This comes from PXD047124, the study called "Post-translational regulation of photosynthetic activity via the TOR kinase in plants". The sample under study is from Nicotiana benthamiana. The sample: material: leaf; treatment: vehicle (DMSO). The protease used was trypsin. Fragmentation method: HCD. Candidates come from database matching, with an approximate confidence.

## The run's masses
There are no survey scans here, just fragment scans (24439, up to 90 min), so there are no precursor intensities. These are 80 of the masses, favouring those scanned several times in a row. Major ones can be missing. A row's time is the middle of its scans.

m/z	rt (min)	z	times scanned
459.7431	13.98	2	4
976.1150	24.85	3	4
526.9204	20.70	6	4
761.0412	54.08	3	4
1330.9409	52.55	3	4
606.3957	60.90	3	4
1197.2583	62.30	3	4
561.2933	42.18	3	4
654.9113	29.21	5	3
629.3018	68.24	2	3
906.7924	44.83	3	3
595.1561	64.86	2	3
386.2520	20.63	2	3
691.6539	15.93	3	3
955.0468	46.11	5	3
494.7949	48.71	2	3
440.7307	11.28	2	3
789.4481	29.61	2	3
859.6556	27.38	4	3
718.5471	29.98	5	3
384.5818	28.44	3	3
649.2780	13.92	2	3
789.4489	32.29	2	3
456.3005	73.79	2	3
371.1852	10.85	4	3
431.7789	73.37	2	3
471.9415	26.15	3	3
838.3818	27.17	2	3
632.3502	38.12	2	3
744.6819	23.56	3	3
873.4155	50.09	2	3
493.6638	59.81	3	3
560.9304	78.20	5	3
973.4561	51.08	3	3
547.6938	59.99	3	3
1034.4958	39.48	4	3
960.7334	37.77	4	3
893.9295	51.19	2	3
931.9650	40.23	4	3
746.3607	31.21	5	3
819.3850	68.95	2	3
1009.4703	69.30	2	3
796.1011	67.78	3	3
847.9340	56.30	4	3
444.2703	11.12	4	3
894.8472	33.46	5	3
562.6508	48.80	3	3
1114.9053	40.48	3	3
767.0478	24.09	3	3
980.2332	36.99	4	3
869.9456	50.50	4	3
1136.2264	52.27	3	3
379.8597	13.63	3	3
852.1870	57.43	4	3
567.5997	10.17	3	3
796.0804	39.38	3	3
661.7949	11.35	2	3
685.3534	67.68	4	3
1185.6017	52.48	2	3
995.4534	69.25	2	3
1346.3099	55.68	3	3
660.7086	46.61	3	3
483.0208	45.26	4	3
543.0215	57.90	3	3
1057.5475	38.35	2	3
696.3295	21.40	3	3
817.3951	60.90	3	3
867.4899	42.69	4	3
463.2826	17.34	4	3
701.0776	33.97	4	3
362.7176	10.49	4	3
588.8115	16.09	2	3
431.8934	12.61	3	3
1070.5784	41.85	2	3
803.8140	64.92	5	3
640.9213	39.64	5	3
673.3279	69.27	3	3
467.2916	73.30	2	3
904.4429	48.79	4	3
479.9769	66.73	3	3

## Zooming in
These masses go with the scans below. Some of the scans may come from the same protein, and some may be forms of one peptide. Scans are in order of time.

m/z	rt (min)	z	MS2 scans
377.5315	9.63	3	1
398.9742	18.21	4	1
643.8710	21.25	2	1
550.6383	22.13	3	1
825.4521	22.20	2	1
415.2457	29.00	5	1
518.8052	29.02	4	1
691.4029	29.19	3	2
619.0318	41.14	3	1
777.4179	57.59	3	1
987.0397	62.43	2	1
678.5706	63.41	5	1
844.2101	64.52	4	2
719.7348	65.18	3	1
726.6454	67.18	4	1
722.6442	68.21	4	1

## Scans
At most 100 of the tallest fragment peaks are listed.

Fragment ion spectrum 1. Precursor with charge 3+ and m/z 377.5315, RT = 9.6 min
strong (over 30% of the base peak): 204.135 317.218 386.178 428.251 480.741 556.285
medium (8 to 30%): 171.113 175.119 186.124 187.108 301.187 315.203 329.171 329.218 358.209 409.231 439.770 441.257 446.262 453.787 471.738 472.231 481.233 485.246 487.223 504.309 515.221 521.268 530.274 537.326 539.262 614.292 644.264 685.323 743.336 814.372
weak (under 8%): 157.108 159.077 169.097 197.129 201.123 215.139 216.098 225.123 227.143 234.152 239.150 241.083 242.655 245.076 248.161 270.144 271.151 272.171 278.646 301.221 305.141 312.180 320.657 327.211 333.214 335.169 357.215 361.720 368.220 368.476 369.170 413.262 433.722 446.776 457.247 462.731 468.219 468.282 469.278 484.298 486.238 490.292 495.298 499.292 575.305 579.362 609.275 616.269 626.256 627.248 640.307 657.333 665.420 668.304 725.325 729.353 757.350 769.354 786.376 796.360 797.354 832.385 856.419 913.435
ID: AVRNDEELGK
Assignment confidence: high
Source protein: Histone H2A (LOC104218071, A0A1U7VWI1, Nicotiana sylvestris)
Matched peaks:
ion	m/z
y(2)+	204.14
b(5)+	556.29
y(3)+	317.22
y(8)++	480.74
int RND	386.18
y(4)-H2O+	428.25
y(9)++	530.27
y(2)-H2O+	186.12
y(4)+	446.26
b(6)+	685.32
int VRND	485.25
b(7)+	814.37
int RNDE	515.22
b(2)+	171.11
b(4)+	441.26
y(8)-H2O++	471.74
b(5)-NH3+	539.26
y(8)-NH3++	472.23
y(9)-H2O++	521.27
y(2)-NH3+	187.11
a(7)+	786.38
b(3)+	327.21
a(4)+	413.26
a(6)+	657.33
b(5)++	278.65
y(5)+	575.31
b(6)-NH3+	668.30
int DE	245.08
int RN	271.15
b(7)-H2O+	796.36

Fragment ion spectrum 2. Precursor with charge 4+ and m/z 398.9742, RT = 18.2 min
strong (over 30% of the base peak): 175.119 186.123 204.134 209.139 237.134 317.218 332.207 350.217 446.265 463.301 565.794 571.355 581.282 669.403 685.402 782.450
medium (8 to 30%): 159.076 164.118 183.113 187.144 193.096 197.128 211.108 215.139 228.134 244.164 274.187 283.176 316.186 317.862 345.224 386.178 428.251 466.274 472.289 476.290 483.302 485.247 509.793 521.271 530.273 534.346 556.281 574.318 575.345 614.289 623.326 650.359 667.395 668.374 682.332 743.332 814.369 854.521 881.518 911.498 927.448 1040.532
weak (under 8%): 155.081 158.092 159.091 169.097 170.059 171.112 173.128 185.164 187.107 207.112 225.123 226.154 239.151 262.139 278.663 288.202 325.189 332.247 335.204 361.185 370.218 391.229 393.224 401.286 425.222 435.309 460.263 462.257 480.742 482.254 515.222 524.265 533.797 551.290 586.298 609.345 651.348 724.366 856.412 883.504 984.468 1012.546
Compared with scan 1, the neutral mass is about 462.30 Da heavier. Recurring here: scan 1's y(2)+, y(3)+, y(4)+, y(8)++ and y(9)++. Moved by the same mass, divided by the ion's charge: scan 1's b(5)++ to 509.79 (b(9)++ here).
ID: HVLLAVRNDEELGK
Assignment confidence: high
Source protein: Histone H2A (LOC104218071, A0A1U7VWI1, Nicotiana sylvestris)
Matched peaks:
ion	m/z
b(3)-H2O+	332.21
y(2)+	204.13
b(3)+	350.22
b(2)+	237.13
a(2)+	209.14
y(3)+	317.22
y(2)-H2O+	186.12
y(10)++	565.79
b(4)+	463.30
y(4)+	446.27
y(9)++	530.27
b(9)++	509.79
b(10)++	574.32
int VRND	485.25
y(4)-H2O+	428.25
int RND	386.18
y(9)-H2O++	521.27
b(5)+	534.35
y(2)-NH3+	187.11
y(8)++	480.74
a(4)+	435.31
int RNDE	515.22
int VRN	370.22

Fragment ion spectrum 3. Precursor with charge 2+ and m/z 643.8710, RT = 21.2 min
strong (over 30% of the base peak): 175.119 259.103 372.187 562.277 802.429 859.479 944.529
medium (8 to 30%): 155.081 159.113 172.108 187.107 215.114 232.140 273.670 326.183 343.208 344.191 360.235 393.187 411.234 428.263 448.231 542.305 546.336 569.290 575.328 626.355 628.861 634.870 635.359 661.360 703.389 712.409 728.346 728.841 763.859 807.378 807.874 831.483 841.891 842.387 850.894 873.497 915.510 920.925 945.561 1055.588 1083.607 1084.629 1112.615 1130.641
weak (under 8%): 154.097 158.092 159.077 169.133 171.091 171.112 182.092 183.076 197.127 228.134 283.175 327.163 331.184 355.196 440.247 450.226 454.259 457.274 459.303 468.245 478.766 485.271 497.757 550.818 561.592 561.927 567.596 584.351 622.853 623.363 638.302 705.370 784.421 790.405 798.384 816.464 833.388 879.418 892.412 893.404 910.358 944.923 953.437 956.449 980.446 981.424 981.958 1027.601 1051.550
ID: SVRAGLQFPVGR
Assignment confidence: high
Source protein: a variant or close relative of Histone H2A (LOC104218071, A0A1U7VWI1, Nicotiana sylvestris)
Matched peaks:
ion	m/z
y(9)+	944.53
y(1)+	175.12
b(8)+	859.48
a(2)+	159.11
y(8)+	873.50
b(11)+	1112.62
y(10)-NH3+	1083.61
b(3)+	343.21
y(2)+	232.14
y(4)+	428.26
y(4)-NH3+	411.23
y(10)-NH3++	542.31
a(8)+	831.48
y(5)+	575.33
y(6)+	703.39
b(2)+	187.11
prec-NH3++	635.36
b(7)+	712.41
a(11)+	1084.63
b(10)+	1055.59
b(3)-NH3+	326.18
y(2)-NH3+	215.11
prec-H2O++	634.87
y(1)-NH3+	158.09
a(10)+	1027.60
y(7)+	816.46
b(9)++	478.77
y(10)++	550.82
b(6)+	584.35

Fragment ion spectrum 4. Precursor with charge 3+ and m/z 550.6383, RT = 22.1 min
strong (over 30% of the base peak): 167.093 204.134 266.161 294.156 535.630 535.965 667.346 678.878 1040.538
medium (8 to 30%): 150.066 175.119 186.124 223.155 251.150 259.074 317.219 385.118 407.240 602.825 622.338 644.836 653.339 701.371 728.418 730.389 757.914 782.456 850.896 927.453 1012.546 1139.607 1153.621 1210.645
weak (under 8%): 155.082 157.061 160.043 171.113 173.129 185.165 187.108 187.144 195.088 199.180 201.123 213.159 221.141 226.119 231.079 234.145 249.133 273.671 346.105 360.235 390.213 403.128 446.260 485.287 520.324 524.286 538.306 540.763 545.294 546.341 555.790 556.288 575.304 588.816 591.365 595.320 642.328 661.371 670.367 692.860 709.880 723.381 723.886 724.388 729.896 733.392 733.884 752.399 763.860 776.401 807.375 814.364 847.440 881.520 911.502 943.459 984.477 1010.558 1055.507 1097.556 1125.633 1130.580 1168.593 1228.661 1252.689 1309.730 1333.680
Against scan 2, this peptide measures about 57.03 Da heavier. The peaks in common include that scan's y(2)+, y(3)+ and y(4)+. Moved by the same mass, divided by the ion's charge: scan 2's b(2)+ to 294.16, b(3)+ to 407.24, b(4)+ to 520.32, b(5)+ to 591.37, b(9)++ to 538.31.
ID: H(+57.02)VLLAVRNDEELGK
Assignment confidence: low
Lower-ranked matches: (+57.02)-HVLLAVRNDEELGK, very low
The site of the modification is ambiguous.
Source protein: Histone H2A (LOC104218071, A0A1U7VWI1, Nicotiana sylvestris)
Matched peaks (first sequence):
ion	m/z
a(1)+	167.09
a(2)+	266.16
y(12)++	678.88
y(2)+	204.13
b(2)+	294.16
b(11)++	667.35
y(13)++	728.42
y(3)+	317.22
y(2)-H2O+	186.12
b(10)++	602.83
b(3)+	407.24
y(11)++	622.34
b(9)++	538.31
b(12)++ iso1	724.39
b(4)+	520.32
y(2)-NH3+	187.11
b(13)++	752.40
b(12)++	723.89
b(11)+	1333.68
int VL-CO	185.17
y(5)+	575.30
y(10)+	1130.58
b(5)+	591.37
y(4)+	446.26
int VL	213.16
y(12)-NH3++	670.37
int AV	171.11

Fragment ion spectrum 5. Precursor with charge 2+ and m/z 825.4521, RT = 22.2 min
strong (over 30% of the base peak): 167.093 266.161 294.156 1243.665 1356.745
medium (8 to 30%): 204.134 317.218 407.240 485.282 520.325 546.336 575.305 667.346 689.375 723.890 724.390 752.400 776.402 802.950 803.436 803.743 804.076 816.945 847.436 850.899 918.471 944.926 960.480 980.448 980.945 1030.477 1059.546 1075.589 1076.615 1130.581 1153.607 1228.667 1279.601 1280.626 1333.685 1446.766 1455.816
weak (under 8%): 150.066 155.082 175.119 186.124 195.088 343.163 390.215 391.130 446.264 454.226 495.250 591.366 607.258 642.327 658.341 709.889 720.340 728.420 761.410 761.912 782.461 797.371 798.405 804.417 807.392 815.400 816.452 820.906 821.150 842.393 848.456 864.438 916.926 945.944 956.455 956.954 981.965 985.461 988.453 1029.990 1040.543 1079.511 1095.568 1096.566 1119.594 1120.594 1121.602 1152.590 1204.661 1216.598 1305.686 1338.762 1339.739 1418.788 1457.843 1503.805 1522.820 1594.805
ID: (+57.02)-HVLLAVRNDEELGK
Assignment confidence: low
Lower-ranked matches: H(+57.02)VLLAVRNDEELGK, low
The site of the modification is ambiguous.
Source protein: Histone H2A (LOC104218071, A0A1U7VWI1, Nicotiana sylvestris)
Matched peaks (first sequence):
ion	m/z
y(12)+	1356.75
a(2)+	266.16
a(1)+	167.09
b(2)+	294.16
y(11)+	1243.67
b(11)++	667.35
b(11)+	1333.69
b(3)+	407.24
y(2)+	204.13
y(10)+	1130.58
y(13)+	1455.82
y(3)+	317.22
prec-NH3++	816.95
b(12)+	1446.77
b(9)+	1075.59
b(13)++	752.40
b(12)++ iso1	724.39
b(12)++	723.89
b(4)+	520.33
y(5)+	575.31
y(9)+	1059.55
y(8)+	960.48
b(1)+	195.09
b(13)+	1503.81
y(12)-NH3+	1339.74
b(10)+	1204.66
y(4)+	446.26
prec-H2O++	816.45
y(13)++	728.42
b(5)+	591.37
a(11)+	1305.69
b(11)-H2O++	658.34
y(2)-H2O+	186.12

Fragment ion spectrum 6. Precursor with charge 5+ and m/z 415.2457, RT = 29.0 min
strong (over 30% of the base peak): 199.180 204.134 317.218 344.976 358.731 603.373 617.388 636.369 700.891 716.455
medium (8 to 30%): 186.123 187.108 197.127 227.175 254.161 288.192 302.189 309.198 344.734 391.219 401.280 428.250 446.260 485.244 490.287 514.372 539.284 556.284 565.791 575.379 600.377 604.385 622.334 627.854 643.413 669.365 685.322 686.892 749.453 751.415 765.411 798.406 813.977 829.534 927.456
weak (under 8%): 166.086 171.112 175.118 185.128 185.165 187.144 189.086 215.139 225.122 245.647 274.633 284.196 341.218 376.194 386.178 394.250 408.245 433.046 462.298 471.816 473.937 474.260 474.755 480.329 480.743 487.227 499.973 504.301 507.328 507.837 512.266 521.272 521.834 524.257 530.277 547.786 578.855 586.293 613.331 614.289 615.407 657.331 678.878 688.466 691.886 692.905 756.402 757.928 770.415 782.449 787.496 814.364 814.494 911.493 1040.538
Against scan 2, the neutral mass is about 479.32 Da heavier. Shared peaks include that scan's y(2)+, y(3)+, y(4)+, y(8)++, y(9)++ and y(10)++. Shifted by that mass, divided by the ion's charge: scan 2's b(2)+ to 716.46 (b(6)+ here), b(3)+ to 829.53 (b(7)+ here), b(9)++ to 749.45 (b(13)++ here), b(10)++ to 813.98 (b(14)++ here).
ID: IIPRHVLLAVRNDEELGK
Assignment confidence: high
Source protein: Histone H2A (LOC104218071, A0A1U7VWI1, Nicotiana sylvestris)
Matched peaks:
ion	m/z
a(2)+	199.18
y(2)+	204.13
y(3)+	317.22
b(5)+	617.39
int PRHVL	603.37
b(6)++	358.73
b(6)+	716.46
b(2)+	227.18
int PRHV	490.29
int PRH	391.22
y(4)-H2O+	428.25
y(2)-H2O+	186.12
b(14)++	813.98
y(11)++	622.33
y(4)+	446.26
y(10)++	565.79
b(5)++	309.20
int VRND	485.24
y(2)-NH3+	187.11
b(7)+	829.53
b(13)++	749.45
a(6)+	688.47
b(8)++	471.82
b(13)+++	499.97
y(9)++	530.28
int RND	386.18
y(12)++	678.88
y(9)-H2O++	521.27
int IPRH	504.30
b(4)+	480.33
int LAV	284.20
y(11)-H2O++	613.33
y(8)++	480.74

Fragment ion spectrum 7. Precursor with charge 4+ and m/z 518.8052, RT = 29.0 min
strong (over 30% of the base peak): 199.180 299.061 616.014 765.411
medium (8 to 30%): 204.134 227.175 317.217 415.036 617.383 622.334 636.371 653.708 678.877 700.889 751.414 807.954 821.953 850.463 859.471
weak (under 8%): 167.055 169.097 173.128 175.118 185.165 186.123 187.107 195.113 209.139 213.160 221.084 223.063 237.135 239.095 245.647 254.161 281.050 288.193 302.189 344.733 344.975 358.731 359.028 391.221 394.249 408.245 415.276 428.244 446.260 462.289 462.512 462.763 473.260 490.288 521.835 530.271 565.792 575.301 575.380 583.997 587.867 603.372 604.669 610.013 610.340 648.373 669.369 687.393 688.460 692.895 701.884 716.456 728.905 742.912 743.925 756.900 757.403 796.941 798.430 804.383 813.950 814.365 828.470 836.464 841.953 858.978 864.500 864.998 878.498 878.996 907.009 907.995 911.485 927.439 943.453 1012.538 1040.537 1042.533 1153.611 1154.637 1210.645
Same neutral mass as scan 6, at another charge and at about the same time. The peaks in common include scan 6's b(6)++, y(2)+, y(3)+, y(4)+, y(9)++, y(10)++, y(11)++ and y(12)++.
ID: IIPRHVLLAVRNDEELGK
Assignment confidence: high
Source protein: Histone H2A (LOC104218071, A0A1U7VWI1, Nicotiana sylvestris)
Matched peaks:
ion	m/z
y(16)+++	616.01
a(2)+	199.18
y(2)+	204.13
y(17)+++	653.71
y(3)+	317.22
y(11)++	622.33
b(2)+	227.18
y(12)++	678.88
b(5)+	617.38
y(10)++	565.79
y(2)-H2O+	186.12
int PRHVL	603.37
b(15)++ iso1	879.00
int PR	254.16
int PRHV	490.29
b(15)++	878.50
y(14)++	796.94
b(6)++	358.73
int PRH	391.22
y(2)-NH3+	187.11
int VL-CO	185.17
y(5)+	575.30
b(6)+	716.46
y(4)+	446.26
int HV	237.14
y(9)++	530.27
y(8)-NH3+	943.45
int HV-CO	209.14
a(6)+	688.46
int VL	213.16
b(7)++	415.28

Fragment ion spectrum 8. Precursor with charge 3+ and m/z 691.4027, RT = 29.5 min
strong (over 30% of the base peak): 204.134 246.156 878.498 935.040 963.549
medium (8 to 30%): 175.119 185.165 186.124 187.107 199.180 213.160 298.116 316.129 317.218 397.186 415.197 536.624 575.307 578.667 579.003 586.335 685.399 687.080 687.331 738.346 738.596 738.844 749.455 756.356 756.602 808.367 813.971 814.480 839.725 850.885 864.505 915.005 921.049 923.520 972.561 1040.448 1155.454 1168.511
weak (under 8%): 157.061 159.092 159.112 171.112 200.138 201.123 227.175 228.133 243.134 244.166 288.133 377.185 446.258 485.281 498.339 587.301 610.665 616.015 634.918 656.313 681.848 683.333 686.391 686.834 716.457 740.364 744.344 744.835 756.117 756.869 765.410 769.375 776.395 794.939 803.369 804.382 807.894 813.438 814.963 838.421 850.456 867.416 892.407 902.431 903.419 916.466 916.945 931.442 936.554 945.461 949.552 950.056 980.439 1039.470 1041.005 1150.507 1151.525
Same neutral mass as scan 7, at another charge and at about the same time. Recurring here: that scan's b(2)+, b(6)+, b(15)++, y(2)+, y(3)+, y(4)+, y(5)+ and y(16)+++.
ID: IIPRHVLLAVRNDEELGK
Assignment confidence: fairly high
Source protein: Histone H2A (LOC104218071, A0A1U7VWI1, Nicotiana sylvestris)
Matched peaks:
ion	m/z
b(15)++	878.50
y(2)+	204.13
b(16)++	935.04
b(17)++	963.55
b(13)++	749.46
a(2)+	199.18
y(3)+	317.22
b(14)++ iso1	814.48
y(2)-H2O+	186.12
y(16)-NH3++	915.01
b(14)++	813.97
y(16)++	923.52
y(5)+	575.31
prec-H2O+++	685.40
y(2)-NH3+	187.11
b(2)+	227.18
y(16)+++	616.02
y(3)++	159.11
y(4)+	446.26
b(6)+	716.46
b(11)++	634.92

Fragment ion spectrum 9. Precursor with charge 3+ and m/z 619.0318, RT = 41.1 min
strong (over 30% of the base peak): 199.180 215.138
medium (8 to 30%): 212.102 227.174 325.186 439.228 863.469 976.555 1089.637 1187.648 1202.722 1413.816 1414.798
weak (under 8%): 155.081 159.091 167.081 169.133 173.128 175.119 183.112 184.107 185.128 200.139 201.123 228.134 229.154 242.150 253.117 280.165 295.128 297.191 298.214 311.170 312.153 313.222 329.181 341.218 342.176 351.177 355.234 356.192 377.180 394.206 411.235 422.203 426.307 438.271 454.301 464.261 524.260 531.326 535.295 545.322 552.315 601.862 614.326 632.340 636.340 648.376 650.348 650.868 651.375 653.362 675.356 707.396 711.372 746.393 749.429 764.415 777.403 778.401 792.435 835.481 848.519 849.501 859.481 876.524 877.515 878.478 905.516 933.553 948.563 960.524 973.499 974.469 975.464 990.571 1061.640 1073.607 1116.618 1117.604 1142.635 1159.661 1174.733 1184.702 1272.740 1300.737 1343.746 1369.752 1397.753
ID: LLAGVTIAHGGVLPNINPV
Assignment confidence: high
Source protein: a variant or close relative of Histone H2A (LOC104218071, A0A1U7VWI1, Nicotiana sylvestris)
Matched peaks:
ion	m/z
y(2)+	215.14
a(2)+	199.18
int PN	212.10
b(13)+	1202.72
b(12)+	1089.64
b(2)+	227.17
y(12)+	1187.65
int PNIN	439.23
int LPN	325.19
b(15)+	1413.82
y(3)+	329.18
int PN-CO	184.11
y(9)-NH3+	905.52
y(13)+	1300.74
int NI	228.13
b(11)+	990.57
int LAGV	341.22
y(11)+	1116.62
y(3)-NH3+	312.15
y(3)-H2O+	311.17
int NI-CO	200.14
b(3)+	298.21
y(6)-NH3+	636.34
a(12)+	1061.64
b(9)+	876.52
a(5)+	426.31
b(4)+	355.23
y(13)++ iso1	651.38
a(13)+	1174.73
int VT	201.12
int LAG	242.15
int VT-H2O	183.11
b(5)+	454.30
b(12)++	545.32
b(10)+	933.55
int LA	185.13
int NIN	342.18
y(13)++	650.87
int VT-CO	173.13
b(13)++	601.86
y(6)+	653.36
b(13)-H2O+	1184.70
int LPNI	438.27
int HGGV	351.18

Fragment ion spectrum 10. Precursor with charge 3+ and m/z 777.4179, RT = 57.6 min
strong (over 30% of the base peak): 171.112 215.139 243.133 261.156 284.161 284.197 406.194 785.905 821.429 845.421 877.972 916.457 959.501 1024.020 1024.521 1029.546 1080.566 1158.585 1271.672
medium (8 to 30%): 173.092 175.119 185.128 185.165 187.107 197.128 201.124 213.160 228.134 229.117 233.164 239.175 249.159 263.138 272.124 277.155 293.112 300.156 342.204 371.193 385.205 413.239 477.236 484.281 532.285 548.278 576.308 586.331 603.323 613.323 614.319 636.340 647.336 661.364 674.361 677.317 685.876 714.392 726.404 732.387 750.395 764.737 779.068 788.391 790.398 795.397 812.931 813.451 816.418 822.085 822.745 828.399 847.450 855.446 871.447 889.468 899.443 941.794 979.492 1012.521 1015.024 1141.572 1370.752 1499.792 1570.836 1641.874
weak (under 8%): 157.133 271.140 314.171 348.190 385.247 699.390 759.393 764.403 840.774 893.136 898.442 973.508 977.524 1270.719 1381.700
ID: AVLEYLAAEVLELAGNAARDNK
Assignment confidence: high
Source protein: Histone H2A (LOC104218071, A0A1U7VWI1, Nicotiana sylvestris)
Matched peaks:
ion	m/z
y(18)++	959.50
b(2)+	171.11
y(16)++	821.43
y(17)++	877.97
y(19)++ iso1	1024.52
y(8)+	845.42
y(9)+	916.46
int LE	243.13
y(11)+	1158.59
y(12)+	1271.67
y(10)+	1029.55
y(19)++	1024.02
y(20)++	1080.57
int LE-CO	215.14
b(3)+	284.20
y(2)+	261.16
int LEY	406.19
y(15)++	785.91
b(4)+	413.24
y(7)+	788.39
y(13)+	1370.75
y(14)++	750.40
y(14)+	1499.79
int EYLA	477.24
y(15)+	1570.84
b(5)+	576.31
int VL-CO	185.17
y(9)-NH3+	899.44
int AEV	300.16
y(12)++	636.34
y(16)+	1641.87
int YL-CO	249.16
int VL	213.16
int YL	277.16
int AAE	272.12
y(6)+	674.36
int VLE	342.20
int EY	293.11
y(5)+	603.32
y(13)++	685.88
int AAEV	371.19
b(8)-H2O+	813.45
y(4)+	532.29
y(10)-NH3+	1012.52
int EV	229.12
y(11)-NH3+	1141.57
int EV-CO	201.12
y(16)-NH3++	812.93
y(19)-H2O++	1015.02
int LA	185.13
y(8)-NH3+	828.40
int YLA	348.19
int LA-CO	157.13
int ELA	314.17
a(4)+	385.25
y(9)-H2O+	898.44

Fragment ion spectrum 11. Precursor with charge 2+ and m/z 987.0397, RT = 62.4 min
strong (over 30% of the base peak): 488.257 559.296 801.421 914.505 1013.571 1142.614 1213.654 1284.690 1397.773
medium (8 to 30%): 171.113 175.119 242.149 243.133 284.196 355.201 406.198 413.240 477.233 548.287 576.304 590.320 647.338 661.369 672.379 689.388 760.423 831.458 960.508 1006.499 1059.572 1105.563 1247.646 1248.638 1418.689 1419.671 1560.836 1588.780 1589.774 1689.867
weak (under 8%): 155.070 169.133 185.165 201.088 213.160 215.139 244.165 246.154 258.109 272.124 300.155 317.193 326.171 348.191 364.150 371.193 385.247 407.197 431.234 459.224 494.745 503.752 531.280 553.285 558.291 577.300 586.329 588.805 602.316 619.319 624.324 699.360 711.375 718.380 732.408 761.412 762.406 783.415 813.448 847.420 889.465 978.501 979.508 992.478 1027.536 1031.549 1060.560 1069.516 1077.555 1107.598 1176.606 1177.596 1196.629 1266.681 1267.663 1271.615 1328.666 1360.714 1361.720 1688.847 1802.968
Against scan 10, the neutral mass is about 357.17 Da lighter. Recurring here: that scan's b(2)+, b(3)+, b(4)+ and b(5)+. Moved by the same mass: scan 10's y(4)+ to 175.12 (y(1)+ here), y(5)+ to 246.15 (y(2)+ here), y(6)+ to 317.19 (y(3)+ here), y(7)+ to 431.23 (y(4)+ here), y(8)+ to 488.26 (y(5)+ here).
ID: AVLEYLAAEVLELAGNAAR
Assignment confidence: high
Source protein: Histone H2A (LOC104218071, A0A1U7VWI1, Nicotiana sylvestris)
Matched peaks:
ion	m/z
y(13)+	1284.69
y(12)+	1213.65
y(11)+	1142.61
y(9)+	914.51
y(8)+	801.42
y(10)+	1013.57
y(14)+	1397.77
y(5)+	488.26
y(6)+	559.30
y(7)+	672.38
y(15)+	1560.84
b(5)+	576.30
b(4)+	413.24
b(2)+	171.11
b(9)+	960.51
int LEY	406.20
b(3)+	284.20
int LE	243.13
b(6)+	689.39
y(16)+	1689.87
b(7)+	760.42
int EYLA	477.23
b(8)+	831.46
y(1)+	175.12
int LAG	242.15
b(10)+	1059.57
int YLA	348.19
int AAE	272.12
y(4)+	431.23
b(8)-H2O+	813.45
y(3)+	317.19
int AAEV	371.19
int LE-CO	215.14
int VL	213.16
y(8)-H2O+	783.42
int VL-CO	185.17
y(17)+	1802.97
y(12)-NH3+	1196.63
b(5)-H2O+	558.29
int AEV	300.16
int AE	201.09
a(4)+	385.25
y(2)+	246.15
y(13)-NH3+	1267.66
y(13)-H2O+	1266.68

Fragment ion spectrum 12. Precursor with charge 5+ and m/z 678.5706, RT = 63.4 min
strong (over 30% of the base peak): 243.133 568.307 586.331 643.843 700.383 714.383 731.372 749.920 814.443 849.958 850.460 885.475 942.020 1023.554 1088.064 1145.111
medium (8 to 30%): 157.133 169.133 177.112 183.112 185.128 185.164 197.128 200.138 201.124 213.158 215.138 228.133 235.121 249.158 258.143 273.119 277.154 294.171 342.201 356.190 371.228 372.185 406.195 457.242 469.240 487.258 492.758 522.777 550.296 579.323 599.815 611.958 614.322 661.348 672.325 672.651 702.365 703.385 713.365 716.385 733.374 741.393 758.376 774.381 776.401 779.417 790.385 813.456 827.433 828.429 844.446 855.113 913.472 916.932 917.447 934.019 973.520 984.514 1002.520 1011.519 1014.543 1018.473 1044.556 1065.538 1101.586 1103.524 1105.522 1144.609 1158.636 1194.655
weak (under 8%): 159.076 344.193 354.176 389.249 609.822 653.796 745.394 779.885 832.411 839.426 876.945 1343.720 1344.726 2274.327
ID: VGSGAPVYLSAVLEYLAAEVLELAGNAARDNKK
Assignment confidence: high
Source protein: a variant or close relative of Histone H2A (LOC104218071, A0A1U7VWI1, Nicotiana sylvestris)
Matched peaks:
ion	m/z
y(17)++	885.48
y(16)++ iso1	850.46
y(13)++	700.38
y(16)++	849.96
y(19)++	1023.55
y(15)++	814.44
y(12)++	643.84
b(8)+	731.37
y(18)++	942.02
y(21)++ iso1	1145.11
y(20)++	1088.06
y(14)++	749.92
b(7)+	568.31
int LE	243.13
y(6)-NH3+	714.38
y(21)++	1144.61
y(11)++	579.32
int LE-CO	215.14
y(10)++	522.78
int VL-CO	185.16
int VL	213.16
b(8)-H2O+	713.37
y(9)+	973.52
y(10)+	1044.56
b(11)+	1002.52
y(9)++	487.26
y(14)-NH3++	741.39
int LEY	406.20
int YL-CO	249.16
b(5)+	372.19
int LA	185.13
int GSGA	273.12
b(11)-H2O+	984.51
int PV	197.13
int LAGN	356.19
y(19)-H2O++	1014.54
b(6)+	469.24
int VLE	342.20
b(7)-H2O+	550.30
b(12)+	1101.59
b(9)+	844.45
int LS-H2O	183.11
b(10)-H2O+	913.47
int PV-CO	169.13
int SAV	258.14
int YL	277.15
int LA-CO	157.13
int LSAV	371.23
int LS	201.12
b(14)+ iso1	1344.73
y(3)+	389.25
b(14)+	1343.72
a(5)+	344.19
b(5)-H2O+	354.18
int SA	159.08

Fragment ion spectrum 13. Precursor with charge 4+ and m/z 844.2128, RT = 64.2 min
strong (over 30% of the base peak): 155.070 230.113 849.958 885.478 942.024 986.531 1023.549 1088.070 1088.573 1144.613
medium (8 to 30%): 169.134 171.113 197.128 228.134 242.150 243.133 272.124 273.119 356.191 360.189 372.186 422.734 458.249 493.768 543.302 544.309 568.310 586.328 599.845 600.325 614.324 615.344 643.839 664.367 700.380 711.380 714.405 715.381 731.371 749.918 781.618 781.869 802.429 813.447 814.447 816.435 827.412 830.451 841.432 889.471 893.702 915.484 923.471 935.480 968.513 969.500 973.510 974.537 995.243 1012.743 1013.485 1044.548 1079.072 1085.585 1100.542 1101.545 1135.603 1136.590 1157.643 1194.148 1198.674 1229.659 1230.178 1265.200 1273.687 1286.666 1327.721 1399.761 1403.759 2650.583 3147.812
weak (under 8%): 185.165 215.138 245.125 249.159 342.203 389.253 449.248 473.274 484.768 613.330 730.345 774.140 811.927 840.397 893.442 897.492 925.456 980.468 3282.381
ID: VGSGAPVYLAAVLEYLAAEVLELAGNAARDNKK with an M+1 precursor
Assignment confidence: high
Source protein: Histone H2A (LOC104218071, A0A1U7VWI1, Nicotiana sylvestris)
Matched peaks:
ion	m/z
y(17)++	885.48
y(20)++ iso1	1088.57
y(19)++	1023.55
y(20)++	1088.07
y(21)++	1144.61
y(16)++	849.96
y(18)++	942.02
b(11)+	986.53
b(12)+	1085.59
y(22)++	1194.15
y(23)++	1229.66
y(13)++	700.38
y(15)++	814.45
y(10)+	1044.55
b(10)+	915.48
b(14)+	1327.72
b(8)+	731.37
y(9)+	973.51
y(14)++	749.92
int AV	171.11
y(20)-H2O++	1079.07
y(11)+	1157.64
b(5)+	372.19
y(12)+	1286.67
int PVY	360.19
y(13)+	1399.76
int PV	197.13
int LE	243.13
int PVYLAA	615.34
int GSGA	273.12
int PV-CO	169.13
int AAV	242.15
y(12)++	643.84
y(16)-NH3++	841.43
b(7)+	568.31
int PVYLA	544.31
y(24)++	1265.20
b(11)-H2O+	968.51
y(15)+++	543.30
int LAGN	356.19
y(21)-H2O++	1135.60
int AAE	272.12
b(13)+	1198.67
int VLE	342.20
y(3)+	389.25
int LE-CO	215.14
b(10)-H2O+	897.49
int PVYL	473.27

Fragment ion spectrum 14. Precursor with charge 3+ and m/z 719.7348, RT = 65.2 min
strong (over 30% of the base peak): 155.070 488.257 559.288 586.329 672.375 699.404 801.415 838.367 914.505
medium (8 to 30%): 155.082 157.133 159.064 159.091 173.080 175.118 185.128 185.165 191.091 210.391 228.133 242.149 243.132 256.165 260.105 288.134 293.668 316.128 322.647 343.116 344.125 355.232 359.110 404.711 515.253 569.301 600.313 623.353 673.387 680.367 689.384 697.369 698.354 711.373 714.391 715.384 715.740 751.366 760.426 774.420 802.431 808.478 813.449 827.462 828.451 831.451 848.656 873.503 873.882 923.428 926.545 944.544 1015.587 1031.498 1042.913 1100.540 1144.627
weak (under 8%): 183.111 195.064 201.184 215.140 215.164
Against scan 11, the neutral mass is about 184.12 Da heavier. The peaks in common include that scan's y(1)+, y(5)+, y(6)+, y(7)+, y(8)+ and y(9)+. Moved by the same mass: scan 11's b(2)+ to 355.23 (b(4)+ here), b(5)+ to 760.43 (b(7)+ here), b(6)+ to 873.50 (b(8)+ here), b(7)+ to 944.54 (b(9)+ here), b(8)+ to 1015.59 (b(10)+ here).
ID: LAAVLEYLAAEVLELAGNAAR
Assignment confidence: high
Source protein: Histone H2A (LOC104218071, A0A1U7VWI1, Nicotiana sylvestris)
Matched peaks:
ion	m/z
y(5)+	488.26
y(6)+	559.29
y(8)+	801.42
y(7)+	672.38
y(14)++	699.40
y(9)+	914.51
b(11)+	1144.63
b(2)+	185.13
y(1)+	175.12
b(3)+	256.17
b(9)+	944.54
b(10)+	1015.59
int AAV	242.15
b(9)-H2O+	926.55
b(7)+	760.43
a(2)+	157.13
b(8)+	873.50
b(4)+	355.23

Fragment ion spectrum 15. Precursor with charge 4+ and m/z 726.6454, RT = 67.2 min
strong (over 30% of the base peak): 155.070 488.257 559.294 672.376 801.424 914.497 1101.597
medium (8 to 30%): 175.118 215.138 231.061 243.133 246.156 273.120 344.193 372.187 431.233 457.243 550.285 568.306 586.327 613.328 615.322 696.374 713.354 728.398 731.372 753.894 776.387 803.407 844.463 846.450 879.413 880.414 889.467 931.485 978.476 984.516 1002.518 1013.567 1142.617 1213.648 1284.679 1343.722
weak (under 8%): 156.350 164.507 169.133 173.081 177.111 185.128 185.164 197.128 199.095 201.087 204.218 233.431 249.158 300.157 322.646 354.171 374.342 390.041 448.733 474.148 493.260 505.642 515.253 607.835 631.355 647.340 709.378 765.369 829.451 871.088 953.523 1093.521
Relative to scan 12, the neutral mass is about 485.26 Da lighter. Recurring here: that scan's b(5)+, b(7)+, b(8)+, b(9)+, b(11)+, b(12)+ and b(14)+. Shifted by that mass: scan 12's y(9)+ to 488.26 (y(5)+ here), y(10)+ to 559.29 (y(6)+ here).
ID: VGSGAPVYLSAVLEYLAAEVLELAGNAAR
Assignment confidence: high
Source protein: a variant or close relative of Histone H2A (LOC104218071, A0A1U7VWI1, Nicotiana sylvestris)
Matched peaks:
ion	m/z
y(5)+	488.26
y(6)+	559.29
y(7)+	672.38
y(8)+	801.42
y(9)+	914.50
b(12)+	1101.60
b(11)+	1002.52
y(10)+	1013.57
y(11)+	1142.62
y(1)+	175.12
int LE	243.13
b(8)+	731.37
y(12)+	1213.65
y(13)+	1284.68
b(7)+	568.31
b(11)-H2O+	984.52
int GSGA	273.12
b(9)+	844.46
y(2)+	246.16
y(4)+	431.23
int LE-CO	215.14
b(8)-H2O+	713.35
b(5)+	372.19
a(5)+	344.19
b(10)+	931.49
b(14)+	1343.72
int PV	197.13
int LA	185.13
b(5)-H2O+	354.17
int PV-CO	169.13
int AE	201.09
int AEV	300.16

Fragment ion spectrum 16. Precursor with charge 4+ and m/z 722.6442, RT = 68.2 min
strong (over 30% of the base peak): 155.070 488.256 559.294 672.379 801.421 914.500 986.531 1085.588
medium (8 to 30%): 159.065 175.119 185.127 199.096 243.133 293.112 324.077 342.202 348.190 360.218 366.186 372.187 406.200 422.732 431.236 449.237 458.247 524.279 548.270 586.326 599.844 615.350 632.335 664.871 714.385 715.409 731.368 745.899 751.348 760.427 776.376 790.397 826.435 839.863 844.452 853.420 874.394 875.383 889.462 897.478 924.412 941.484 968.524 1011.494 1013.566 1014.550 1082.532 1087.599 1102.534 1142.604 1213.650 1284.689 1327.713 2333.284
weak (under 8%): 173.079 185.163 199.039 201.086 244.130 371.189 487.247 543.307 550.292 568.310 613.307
Relative to scan 14, this peptide measures about 730.37 Da heavier. Recurring here: scan 14's y(1)+, y(5)+, y(6)+, y(7)+, y(8)+ and y(9)+. Shifted by that mass: scan 14's b(3)+ to 986.53 (b(11)+ here), b(4)+ to 1085.59 (b(12)+ here).
ID: VGSGAPVYLAAVLEYLAAEVLELAGNAAR
Assignment confidence: high
Source protein: Histone H2A (LOC104218071, A0A1U7VWI1, Nicotiana sylvestris)
Matched peaks:
ion	m/z
y(5)+	488.26
y(6)+	559.29
y(7)+	672.38
y(8)+	801.42
y(9)+	914.50
b(11)+	986.53
b(12)+	1085.59
b(8)+	731.37
y(12)+	1213.65
y(10)+	1013.57
y(11)+	1142.60
y(1)+	175.12
int LE	243.13
b(5)+	372.19
y(13)+	1284.69
b(10)-H2O+	897.48
b(14)+	1327.71
b(9)+	844.45
b(11)-H2O+	968.52
y(4)+	431.24
int EY	293.11
int LA	185.13
int VLE	342.20
y(9)-NH3++	449.24
int YLA	348.19
int PVYLAA	615.35
b(9)-H2O+	826.44
int LEY	406.20
b(7)+	568.31
int AAEV	371.19
int AE	201.09
b(7)-H2O+	550.29
b(3)+	244.13

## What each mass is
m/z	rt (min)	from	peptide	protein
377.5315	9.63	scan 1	AVRNDEELGK	Histone H2A (A0A1U7VWI1)
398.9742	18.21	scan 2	HVLLAVRNDEELGK	Histone H2A (A0A1U7VWI1)
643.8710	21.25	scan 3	SVRAGLQFPVGR	a variant or close relative of Histone H2A (A0A1U7VWI1)
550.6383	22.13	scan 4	H(+57.02)VLLAVRNDEELGK (site uncertain)	Histone H2A (A0A1U7VWI1)
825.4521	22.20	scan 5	(+57.02)-HVLLAVRNDEELGK (site uncertain)	Histone H2A (A0A1U7VWI1)
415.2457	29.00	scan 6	IIPRHVLLAVRNDEELGK	Histone H2A (A0A1U7VWI1)
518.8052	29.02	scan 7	IIPRHVLLAVRNDEELGK	Histone H2A (A0A1U7VWI1)
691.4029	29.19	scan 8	IIPRHVLLAVRNDEELGK	Histone H2A (A0A1U7VWI1)
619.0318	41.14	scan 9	LLAGVTIAHGGVLPNINPV	a variant or close relative of Histone H2A (A0A1U7VWI1)
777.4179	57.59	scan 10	AVLEYLAAEVLELAGNAARDNK	Histone H2A (A0A1U7VWI1)
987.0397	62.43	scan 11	AVLEYLAAEVLELAGNAAR	Histone H2A (A0A1U7VWI1)
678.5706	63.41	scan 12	VGSGAPVYLSAVLEYLAAEVLELAGNAARDNKK	a variant or close relative of Histone H2A (A0A1U7VWI1)
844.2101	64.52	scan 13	VGSGAPVYLAAVLEYLAAEVLELAGNAARDNKK with an M+1 precursor	Histone H2A (A0A1U7VWI1)
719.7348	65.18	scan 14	LAAVLEYLAAEVLELAGNAAR	Histone H2A (A0A1U7VWI1)
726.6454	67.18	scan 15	VGSGAPVYLSAVLEYLAAEVLELAGNAAR	a variant or close relative of Histone H2A (A0A1U7VWI1)
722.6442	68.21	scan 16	VGSGAPVYLAAVLEYLAAEVLELAGNAAR	Histone H2A (A0A1U7VWI1)

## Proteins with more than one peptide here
- Scans 1, 2, 3, 4, 5, 6, 7, 8, 9, 10, 11, 12, 13, 14, 15 and 16: 12 peptides of Histone H2A (LOC104218071, A0A1U7VWI1, Nicotiana sylvestris) or of its close relatives.